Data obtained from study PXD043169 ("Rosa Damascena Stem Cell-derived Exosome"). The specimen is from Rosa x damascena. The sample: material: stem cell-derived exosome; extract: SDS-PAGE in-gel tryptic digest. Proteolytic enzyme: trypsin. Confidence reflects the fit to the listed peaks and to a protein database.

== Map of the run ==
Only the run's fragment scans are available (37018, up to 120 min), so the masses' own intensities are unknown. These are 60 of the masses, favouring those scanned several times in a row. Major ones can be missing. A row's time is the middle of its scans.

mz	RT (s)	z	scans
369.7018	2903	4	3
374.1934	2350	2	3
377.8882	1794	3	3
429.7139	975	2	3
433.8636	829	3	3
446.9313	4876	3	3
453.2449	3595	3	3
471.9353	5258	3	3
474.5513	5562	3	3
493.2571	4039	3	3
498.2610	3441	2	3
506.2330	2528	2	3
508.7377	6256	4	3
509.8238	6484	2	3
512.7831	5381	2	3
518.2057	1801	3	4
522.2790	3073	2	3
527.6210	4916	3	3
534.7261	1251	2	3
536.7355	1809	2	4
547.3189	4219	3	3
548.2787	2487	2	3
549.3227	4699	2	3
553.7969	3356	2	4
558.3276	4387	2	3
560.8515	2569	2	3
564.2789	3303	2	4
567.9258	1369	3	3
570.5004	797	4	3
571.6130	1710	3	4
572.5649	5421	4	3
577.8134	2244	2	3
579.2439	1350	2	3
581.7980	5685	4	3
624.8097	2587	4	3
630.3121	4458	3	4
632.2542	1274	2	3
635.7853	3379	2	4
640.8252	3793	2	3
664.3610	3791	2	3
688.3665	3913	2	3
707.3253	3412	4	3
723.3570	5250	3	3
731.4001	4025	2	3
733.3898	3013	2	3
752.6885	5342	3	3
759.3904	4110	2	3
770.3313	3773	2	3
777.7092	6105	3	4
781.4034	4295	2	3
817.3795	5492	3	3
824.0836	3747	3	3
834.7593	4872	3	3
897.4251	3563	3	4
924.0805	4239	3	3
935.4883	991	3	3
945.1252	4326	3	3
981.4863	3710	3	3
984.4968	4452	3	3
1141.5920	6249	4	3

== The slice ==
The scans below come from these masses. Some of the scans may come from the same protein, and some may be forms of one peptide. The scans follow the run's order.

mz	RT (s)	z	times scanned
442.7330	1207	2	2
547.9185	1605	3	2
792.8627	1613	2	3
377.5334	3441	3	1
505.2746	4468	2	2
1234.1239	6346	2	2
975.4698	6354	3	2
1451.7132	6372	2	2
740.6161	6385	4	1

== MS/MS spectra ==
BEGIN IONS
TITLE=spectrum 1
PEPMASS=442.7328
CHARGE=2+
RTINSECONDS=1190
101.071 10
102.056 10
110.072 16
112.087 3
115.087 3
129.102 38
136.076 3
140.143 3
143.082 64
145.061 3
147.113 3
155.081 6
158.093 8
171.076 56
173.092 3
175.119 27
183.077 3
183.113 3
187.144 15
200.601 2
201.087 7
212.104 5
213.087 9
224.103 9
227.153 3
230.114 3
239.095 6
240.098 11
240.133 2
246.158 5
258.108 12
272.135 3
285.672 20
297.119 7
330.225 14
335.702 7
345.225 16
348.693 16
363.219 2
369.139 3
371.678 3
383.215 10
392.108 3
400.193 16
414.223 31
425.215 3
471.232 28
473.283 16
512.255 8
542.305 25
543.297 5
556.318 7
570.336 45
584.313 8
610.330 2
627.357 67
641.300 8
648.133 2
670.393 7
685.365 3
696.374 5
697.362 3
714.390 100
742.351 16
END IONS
Best hit: AGEGPQGLR (very high)
Identified fragments: 101.071 is a2, 102.056 is immonium E, 112.087 is immonium R-NH3, 158.093 is y1-NH3, 175.119 is y1, 230.114 is a3, 240.098 is b3-H2O, 258.108 is b3, 285.672 is y5^2+, 297.119 is b4-H2O, 345.225 is y3, 473.283 is y4, 570.336 is y5, 610.330 is y6-NH3, 627.357 is y6

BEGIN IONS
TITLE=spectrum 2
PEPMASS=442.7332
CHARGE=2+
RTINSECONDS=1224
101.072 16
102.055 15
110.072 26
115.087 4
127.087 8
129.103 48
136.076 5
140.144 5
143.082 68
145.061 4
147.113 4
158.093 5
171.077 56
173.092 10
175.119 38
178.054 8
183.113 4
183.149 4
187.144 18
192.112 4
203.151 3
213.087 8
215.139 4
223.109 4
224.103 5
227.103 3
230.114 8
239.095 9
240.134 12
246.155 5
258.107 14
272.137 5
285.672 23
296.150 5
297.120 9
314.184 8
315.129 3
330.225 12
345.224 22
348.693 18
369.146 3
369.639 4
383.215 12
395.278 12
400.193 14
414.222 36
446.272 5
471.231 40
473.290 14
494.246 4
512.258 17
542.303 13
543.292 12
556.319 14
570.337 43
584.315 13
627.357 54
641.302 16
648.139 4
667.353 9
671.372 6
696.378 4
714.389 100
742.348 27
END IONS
The same precursor as scan 1. Recurring here: that scan's b3, y1, y3, y5, y5^2+ and y6.
Best hit: AGEGPQGLR (very high)
Identified fragments: 101.072 is a2, 102.055 is immonium E, 158.093 is y1-NH3, 175.119 is y1, 230.114 is a3, 258.107 is b3, 285.672 is y5^2+, 297.120 is b4-H2O, 314.184 is y6^2+, 315.129 is b4, 345.224 is y3, 570.337 is y5, 627.357 is y6

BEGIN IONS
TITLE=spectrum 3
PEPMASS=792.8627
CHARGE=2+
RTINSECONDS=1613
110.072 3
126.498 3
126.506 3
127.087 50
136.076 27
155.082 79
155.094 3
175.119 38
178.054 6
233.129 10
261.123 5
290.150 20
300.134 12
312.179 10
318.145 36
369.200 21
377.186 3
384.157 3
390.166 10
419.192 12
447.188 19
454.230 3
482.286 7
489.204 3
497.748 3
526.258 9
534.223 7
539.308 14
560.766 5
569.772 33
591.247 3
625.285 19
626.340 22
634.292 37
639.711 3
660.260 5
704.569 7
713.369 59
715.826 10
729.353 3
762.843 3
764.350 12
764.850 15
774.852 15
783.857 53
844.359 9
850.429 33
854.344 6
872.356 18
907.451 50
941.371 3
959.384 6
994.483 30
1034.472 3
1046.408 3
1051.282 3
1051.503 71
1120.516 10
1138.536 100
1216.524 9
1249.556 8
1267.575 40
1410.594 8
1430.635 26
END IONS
Best hit: GPYESGSGHSSGLGHR (very high)
Identified fragments: 110.072 is immonium H, 127.087 is a2, 136.076 is immonium Y, 155.082 is b2, 175.119 is y1, 233.129 is internal PY-CO, 261.123 is internal PY, 290.150 is a3, 300.134 is b3-H2O, 312.179 is y2, 318.145 is b3, 369.200 is y3, 390.166 is internal PYE, 419.192 is a4, 447.188 is b4, 454.230 is y9^2+, 482.286 is y4, 497.748 is y10^2+, 526.258 is y11^2+, 534.223 is b5, 539.308 is y5, 560.766 is y12-H2O^2+, 569.772 is y12^2+, 591.247 is b6, 625.285 is y13-H2O^2+, 626.340 is y6, 634.292 is y13^2+, 660.260 is b7-H2O, 713.369 is y7, 715.826 is y14^2+, 764.350 is y15^2+, 764.850 is y15^2+ 13C, 783.857 is precursor-H2O^2+, 844.359 is a9, 850.429 is y8, 854.344 is b9-H2O, 872.356 is b9, 907.451 is y9, 941.371 is b10-H2O, 959.384 is b10, 994.483 is y10, 1034.472 is y11-NH3, 1046.408 is b11, 1051.503 is y11, 1120.516 is y12-H2O, 1138.536 is y12, 1216.524 is b13, 1249.556 is y13-H2O, 1267.575 is y13, 1410.594 is b15, 1430.635 is y14

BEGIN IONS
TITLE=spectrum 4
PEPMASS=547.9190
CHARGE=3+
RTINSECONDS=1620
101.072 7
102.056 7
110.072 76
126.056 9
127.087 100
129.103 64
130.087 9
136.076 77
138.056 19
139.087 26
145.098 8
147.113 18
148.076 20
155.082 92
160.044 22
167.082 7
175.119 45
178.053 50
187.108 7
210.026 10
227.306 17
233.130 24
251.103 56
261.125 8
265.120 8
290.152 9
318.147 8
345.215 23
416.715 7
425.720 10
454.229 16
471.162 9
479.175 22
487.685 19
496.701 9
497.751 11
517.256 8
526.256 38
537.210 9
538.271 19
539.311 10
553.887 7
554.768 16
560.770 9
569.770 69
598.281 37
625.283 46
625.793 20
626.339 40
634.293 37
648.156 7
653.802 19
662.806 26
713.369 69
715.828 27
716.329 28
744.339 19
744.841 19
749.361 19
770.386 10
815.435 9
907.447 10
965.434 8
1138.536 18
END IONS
Against scan 3, the neutral mass is about 57.02 Da heavier. The peaks in common include that scan's y6, y7, y9, y9^2+, y10^2+, y11^2+, y12 and y12^2+. Moved by the same mass, divided by the ion's charge: that scan's y13^2+ to 662.806, y14^2+ to 744.339.
Best hit: GPYE(cam)SGSGHSSGLGHR (moderate) or GPYESGSGH(cam)SSGLGHR (very low)
Localization is not certain.
Identified fragments (first sequence): 110.072 is immonium H, 127.087 is a2, 136.076 is immonium Y, 155.082 is b2, 175.119 is y1, 233.130 is y4-NH3^2+, 261.125 is internal PY, 290.152 is a3, 318.147 is b3, 416.715 is y8-H2O^2+, 425.720 is y8^2+, 454.229 is y9^2+, 497.751 is y10^2+, 517.256 is y11-H2O^2+, 526.256 is y11^2+, 539.311 is y5, 560.770 is y12-H2O^2+, 569.770 is y12^2+, 626.339 is y6, 653.802 is y13-H2O^2+, 662.806 is y13^2+, 713.369 is y7, 744.339 is y14^2+, 744.841 is y14^2+ 13C, 907.447 is y9, 1138.536 is y12

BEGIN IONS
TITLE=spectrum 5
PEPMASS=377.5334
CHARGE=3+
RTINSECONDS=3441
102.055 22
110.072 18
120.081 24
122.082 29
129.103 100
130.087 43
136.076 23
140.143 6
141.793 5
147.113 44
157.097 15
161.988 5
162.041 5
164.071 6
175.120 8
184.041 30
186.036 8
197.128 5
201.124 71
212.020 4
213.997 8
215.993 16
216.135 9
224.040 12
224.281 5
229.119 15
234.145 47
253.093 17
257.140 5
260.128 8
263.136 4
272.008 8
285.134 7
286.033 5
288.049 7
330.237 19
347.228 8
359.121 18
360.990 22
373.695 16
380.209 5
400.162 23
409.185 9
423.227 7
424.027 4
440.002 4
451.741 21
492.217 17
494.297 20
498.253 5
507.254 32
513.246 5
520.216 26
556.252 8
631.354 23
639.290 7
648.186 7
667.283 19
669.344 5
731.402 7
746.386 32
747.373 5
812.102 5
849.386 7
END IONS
Best hit: VEGVDHFLSK (very high)
Identified fragments: 102.055 is immonium E, 110.072 is immonium H, 120.081 is immonium F, 129.103 is y1-H2O, 130.087 is y1-NH3, 147.113 is y1, 157.097 is internal GV, 201.124 is a2, 216.135 is y2-H2O, 229.119 is b2, 234.145 is y2, 253.093 is internal DH, 257.140 is internal HF-CO, 285.134 is internal HF, 347.228 is y3, 373.695 is y6^2+, 400.162 is internal DHF, 409.185 is internal GVDH, 423.227 is y7^2+, 451.741 is y8^2+, 494.297 is y4, 507.254 is y9-H2O^2+, 513.246 is internal DHFL, 631.354 is y5, 746.386 is y6

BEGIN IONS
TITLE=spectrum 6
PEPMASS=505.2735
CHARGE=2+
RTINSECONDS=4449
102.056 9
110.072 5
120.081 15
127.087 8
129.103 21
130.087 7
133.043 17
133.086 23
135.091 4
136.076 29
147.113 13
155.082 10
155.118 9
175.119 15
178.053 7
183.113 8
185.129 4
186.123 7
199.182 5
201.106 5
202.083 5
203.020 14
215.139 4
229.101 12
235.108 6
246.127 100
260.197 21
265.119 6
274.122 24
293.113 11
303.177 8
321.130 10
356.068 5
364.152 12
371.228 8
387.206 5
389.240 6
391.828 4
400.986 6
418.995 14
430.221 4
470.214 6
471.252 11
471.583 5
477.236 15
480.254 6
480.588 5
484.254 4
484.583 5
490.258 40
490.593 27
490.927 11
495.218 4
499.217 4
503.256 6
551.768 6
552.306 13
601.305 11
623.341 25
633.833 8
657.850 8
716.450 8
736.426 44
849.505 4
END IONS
Best hit: C(cam)LIAYELK (very high)
Identified fragments: 102.056 is immonium E, 129.103 is y1-H2O, 130.087 is y1-NH3, 133.043 is a1, 136.076 is immonium Y, 147.113 is y1, 185.129 is internal IA, 235.108 is internal AY, 246.127 is a2, 260.197 is y2, 265.119 is internal YE-CO, 274.122 is b2, 293.113 is internal YE, 364.152 is internal AYE, 371.228 is y3-H2O, 387.206 is b3, 389.240 is y3, 477.236 is internal IAYE, 552.306 is y4, 623.341 is y5, 736.426 is y6, 849.505 is y7

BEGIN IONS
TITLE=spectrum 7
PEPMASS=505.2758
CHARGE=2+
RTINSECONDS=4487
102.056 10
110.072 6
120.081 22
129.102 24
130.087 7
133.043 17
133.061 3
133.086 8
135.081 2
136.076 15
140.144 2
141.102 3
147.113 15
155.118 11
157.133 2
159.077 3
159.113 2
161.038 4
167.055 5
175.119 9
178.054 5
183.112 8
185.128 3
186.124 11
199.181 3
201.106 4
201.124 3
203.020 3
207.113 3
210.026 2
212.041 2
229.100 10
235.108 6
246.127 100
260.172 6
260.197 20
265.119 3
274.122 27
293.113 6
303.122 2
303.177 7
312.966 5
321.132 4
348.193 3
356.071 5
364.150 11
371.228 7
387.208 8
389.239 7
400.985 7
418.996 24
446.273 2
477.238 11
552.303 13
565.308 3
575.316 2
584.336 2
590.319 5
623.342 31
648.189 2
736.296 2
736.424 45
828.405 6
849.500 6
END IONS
The same precursor as scan 6. Shared peaks include scan 6's b2, b3, y1, y2, y3, y4, y5 and y6.
Best hit: C(cam)LIAYELK (very high)
Identified fragments: 102.056 is immonium E, 129.102 is y1-H2O, 130.087 is y1-NH3, 133.043 is a1, 136.076 is immonium Y, 147.113 is y1, 157.133 is internal IA-CO, 185.128 is internal IA, 207.113 is internal AY-CO, 235.108 is internal AY, 246.127 is a2, 260.197 is y2, 265.119 is internal YE-CO, 274.122 is b2, 293.113 is internal YE, 348.193 is internal IAY, 364.150 is internal AYE, 371.228 is y3-H2O, 387.208 is b3, 389.239 is y3, 477.238 is internal IAYE, 552.303 is y4, 623.342 is y5, 736.424 is y6

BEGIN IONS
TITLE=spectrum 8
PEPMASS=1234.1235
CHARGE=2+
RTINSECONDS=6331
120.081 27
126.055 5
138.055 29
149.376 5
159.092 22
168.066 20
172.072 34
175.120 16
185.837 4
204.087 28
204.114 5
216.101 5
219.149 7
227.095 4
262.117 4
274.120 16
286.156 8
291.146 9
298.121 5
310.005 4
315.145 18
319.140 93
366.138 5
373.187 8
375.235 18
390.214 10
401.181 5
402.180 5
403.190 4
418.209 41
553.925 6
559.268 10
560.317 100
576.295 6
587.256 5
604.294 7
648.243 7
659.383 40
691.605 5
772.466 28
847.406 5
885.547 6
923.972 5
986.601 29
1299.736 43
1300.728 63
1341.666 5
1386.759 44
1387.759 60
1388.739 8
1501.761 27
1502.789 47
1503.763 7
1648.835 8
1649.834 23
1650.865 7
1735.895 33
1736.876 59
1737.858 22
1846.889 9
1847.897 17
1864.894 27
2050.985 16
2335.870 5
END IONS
Best hit: GNFVWQSFDSPTDTLLVGQSLR (very high)
Identified fragments: 120.081 is immonium F, 159.092 is immonium W, 172.072 is b2, 175.120 is y1, 262.117 is internal NF, 286.156 is internal VW, 291.146 is a3, 315.145 is internal WQ, 319.140 is b3, 375.235 is y3, 390.214 is a4, 401.181 is b4-NH3, 402.180 is internal WQS, 418.209 is b4, 560.317 is y5, 576.295 is a5, 587.256 is b5-NH3, 604.294 is b5, 659.383 is y6, 772.466 is y7, 885.547 is y8, 923.972 is y17-NH3^2+, 986.601 is y9, 1299.736 is y12, 1386.759 is y13, 1387.759 is y13 13C, 1501.761 is y14, 1648.835 is y15, 1735.895 is y16, 1846.889 is y17-NH3, 1847.897 is y17-NH3 13C

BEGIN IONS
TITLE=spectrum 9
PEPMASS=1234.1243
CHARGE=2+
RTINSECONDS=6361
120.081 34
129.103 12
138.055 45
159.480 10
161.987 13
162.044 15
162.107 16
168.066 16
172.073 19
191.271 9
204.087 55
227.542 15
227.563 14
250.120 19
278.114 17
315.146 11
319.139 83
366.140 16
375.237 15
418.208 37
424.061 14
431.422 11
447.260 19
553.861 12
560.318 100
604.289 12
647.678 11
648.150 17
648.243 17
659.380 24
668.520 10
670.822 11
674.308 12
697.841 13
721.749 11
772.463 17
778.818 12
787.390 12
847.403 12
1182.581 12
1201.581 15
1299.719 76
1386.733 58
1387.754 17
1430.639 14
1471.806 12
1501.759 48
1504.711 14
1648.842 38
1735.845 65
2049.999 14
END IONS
The same precursor as scan 8. Shared peaks include scan 8's y3, y5, y6, y7, y12, y13, y14 and y15.
Best hit: GNFVWQSFDSPTDTLLVGQSLR (very high)
Identified fragments: 120.081 is immonium F, 172.073 is b2, 315.146 is internal WQ, 319.139 is b3, 375.237 is y3, 418.208 is b4, 560.318 is y5, 604.289 is b5, 659.380 is y6, 772.463 is y7, 1299.719 is y12, 1386.733 is y13, 1501.759 is y14, 1648.842 is y15, 1735.845 is y16, 2049.999 is y18

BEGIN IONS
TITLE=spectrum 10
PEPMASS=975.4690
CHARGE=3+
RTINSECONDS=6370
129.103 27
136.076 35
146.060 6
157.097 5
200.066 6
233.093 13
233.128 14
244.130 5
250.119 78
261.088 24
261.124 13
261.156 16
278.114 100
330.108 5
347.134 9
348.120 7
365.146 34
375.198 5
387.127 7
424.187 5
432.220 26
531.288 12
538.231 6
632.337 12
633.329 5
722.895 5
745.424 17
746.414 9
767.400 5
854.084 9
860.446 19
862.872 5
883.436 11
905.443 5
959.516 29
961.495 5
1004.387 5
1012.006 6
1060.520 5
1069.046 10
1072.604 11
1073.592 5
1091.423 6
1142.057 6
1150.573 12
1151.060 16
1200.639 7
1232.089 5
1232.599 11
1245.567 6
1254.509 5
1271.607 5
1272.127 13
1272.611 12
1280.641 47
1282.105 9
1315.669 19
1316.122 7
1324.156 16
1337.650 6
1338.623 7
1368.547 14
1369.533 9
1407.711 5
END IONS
Best hit: NYSPYYNTIDDLKDQIVDLTVGNNK plus a sodium ion in place of a proton (+21.982 Da), site not determined (high)
Identified fragments: 129.103 is y1-H2O, 136.076 is immonium Y, 157.097 is internal VG, 233.128 is internal PY-CO, 244.130 is y2-NH3, 250.119 is a2, 261.088 is b2-NH3, 261.124 is internal PY, 261.156 is y2, 278.114 is b2, 347.134 is b3-H2O, 348.120 is b3-NH3, 365.146 is b3, 375.198 is y3, 424.187 is internal PYY, 432.220 is y4, 531.288 is y5, 538.231 is internal PYYN, 632.337 is y6, 745.424 is y7, 854.084 is y22^3+, 860.446 is y8, 862.872 is b14^2+, 959.516 is y9, 961.495 is y17^2+, 1012.006 is y18^2+, 1060.520 is y19-NH3^2+, 1069.046 is y19^2+, 1072.604 is y10, 1142.057 is y20-NH3^2+, 1150.573 is y20^2+, 1232.089 is y21^2+, 1232.599 is y21^2+ 13C, 1271.607 is y22-H2O^2+, 1272.127 is y22-NH3^2+, 1280.641 is y22^2+, 1315.669 is y12, 1324.156 is y23^2+, 1368.547 is b11

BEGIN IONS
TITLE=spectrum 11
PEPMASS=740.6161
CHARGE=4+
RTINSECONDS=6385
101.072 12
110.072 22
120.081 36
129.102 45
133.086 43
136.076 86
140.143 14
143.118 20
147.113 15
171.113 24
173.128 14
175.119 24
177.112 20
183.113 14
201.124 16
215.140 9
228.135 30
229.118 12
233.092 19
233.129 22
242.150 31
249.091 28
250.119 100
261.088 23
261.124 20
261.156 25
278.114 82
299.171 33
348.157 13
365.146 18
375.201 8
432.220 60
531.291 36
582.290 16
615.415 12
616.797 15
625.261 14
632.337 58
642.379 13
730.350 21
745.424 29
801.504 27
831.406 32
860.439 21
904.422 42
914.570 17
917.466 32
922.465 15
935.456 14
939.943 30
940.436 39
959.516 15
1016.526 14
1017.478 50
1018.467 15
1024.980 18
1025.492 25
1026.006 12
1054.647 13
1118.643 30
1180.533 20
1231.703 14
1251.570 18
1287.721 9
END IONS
Best hit: NYSPYYNTIDDLKD(cam)QIVDLTVGNNK (very low) or NYSPYYNTIDD(cam)LKDQIVDLTVGNNK (very low) or NYSPYYNTID(cam)DLKDQIVDLTVGNNK (very low) or NYSPYYNTIDDLKDQIVD(cam)LTVGNNK (very low)
Localization is not certain.
Identified fragments (first sequence): 101.072 is immonium Q, 129.102 is y1-H2O, 136.076 is immonium Y, 147.113 is y1, 250.119 is a2, 261.088 is b2-NH3, 261.156 is y2, 278.114 is b2, 348.157 is internal YSP, 365.146 is b3, 375.201 is y3, 432.220 is y4, 531.291 is y5, 625.261 is b5, 632.337 is y6, 745.424 is y7, 860.439 is y8, 922.465 is y16^2+, 959.516 is y9

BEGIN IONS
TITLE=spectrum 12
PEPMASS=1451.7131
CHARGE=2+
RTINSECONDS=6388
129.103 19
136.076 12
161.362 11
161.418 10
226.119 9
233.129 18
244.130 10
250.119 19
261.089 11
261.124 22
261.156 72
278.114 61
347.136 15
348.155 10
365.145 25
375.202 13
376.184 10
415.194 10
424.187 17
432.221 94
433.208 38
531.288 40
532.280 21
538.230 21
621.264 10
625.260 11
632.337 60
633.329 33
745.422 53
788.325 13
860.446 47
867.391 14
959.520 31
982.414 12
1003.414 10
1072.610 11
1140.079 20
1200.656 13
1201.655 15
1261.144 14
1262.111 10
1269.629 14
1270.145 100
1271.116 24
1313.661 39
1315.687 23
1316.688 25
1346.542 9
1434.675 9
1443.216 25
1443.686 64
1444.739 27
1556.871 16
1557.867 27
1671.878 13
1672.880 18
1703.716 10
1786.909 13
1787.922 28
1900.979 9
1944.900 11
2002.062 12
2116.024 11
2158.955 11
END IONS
Against scan 10, this peptide measures about 21.97 Da lighter. Recurring here: scan 10's y4, y5, y6, y7, y8, y9, y10 and y12. Moved by the same mass, divided by the ion's charge: scan 10's y22^2+ to 1269.629.
Best hit: NYSPYYNTIDDLKDQIVDLTVGNNK (very high)
Identified fragments: 129.103 is y1-H2O, 136.076 is immonium Y, 233.129 is internal PY-CO, 244.130 is y2-NH3, 250.119 is a2, 261.089 is b2-NH3, 261.124 is internal PY, 261.156 is y2, 278.114 is b2, 347.136 is b3-H2O, 348.155 is internal YSP, 365.145 is b3, 375.202 is y3, 415.194 is y4-NH3, 424.187 is internal PYY, 432.221 is y4, 531.288 is y5, 538.230 is internal PYYN, 625.260 is b5, 632.337 is y6, 745.422 is y7, 788.325 is b6, 860.446 is y8, 959.520 is y9, 1003.414 is b8, 1072.610 is y10, 1200.656 is y11, 1201.655 is y11 13C, 1261.144 is y22-NH3^2+, 1269.629 is y22^2+, 1315.687 is y12, 1316.688 is y12 13C, 1346.542 is b11, 1443.216 is precursor-NH3^2+, 1556.871 is y14, 1557.867 is y14 13C, 1671.878 is y15, 1672.880 is y15 13C, 1786.909 is y16

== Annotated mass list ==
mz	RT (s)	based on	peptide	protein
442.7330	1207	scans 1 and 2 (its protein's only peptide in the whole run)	AGEGPQGLR	Putative P-loop containing nucleoside triphosphate hydrolase, leucine-rich repeat domain, L (A0A2P6RRF7) (rests on one peptide)
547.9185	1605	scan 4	GPYE(cam)SGSGHSSGLGHR (site uncertain)	-
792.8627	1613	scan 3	GPYESGSGHSSGLGHR	-
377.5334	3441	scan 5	VEGVDHFLSK	Putative bulb-type lectin domain, PAN/Apple domain-containing protein (A0A2P6QA32)
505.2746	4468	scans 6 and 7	C(cam)LIAYELK	Putative bulb-type lectin domain, PAN/Apple domain-containing protein (A0A2P6QA32)
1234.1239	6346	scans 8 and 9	GNFVWQSFDSPTDTLLVGQSLR	Putative bulb-type lectin domain, PAN/Apple domain-containing protein (A0A2P6QA32)
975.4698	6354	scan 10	NYSPYYNTIDDLKDQIVDLTVGNNK + a sodium ion in place of a proton (+21.982 Da) (site open)	-
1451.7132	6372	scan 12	NYSPYYNTIDDLKDQIVDLTVGNNK	-
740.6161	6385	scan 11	NYSPYYNTIDDLKD(cam)QIVDLTVGNNK (only a guess)	-

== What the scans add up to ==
- Scans 5, 6, 7, 8 and 9: 3 peptides of Putative bulb-type lectin domain, PAN/Apple domain-containing protein (RchiOBHm_Chr5g0031131, A0A2P6QA32, Rosa chinensis). These scans cover residues 154-175, 360-369 and 403-410 of its 429 residues.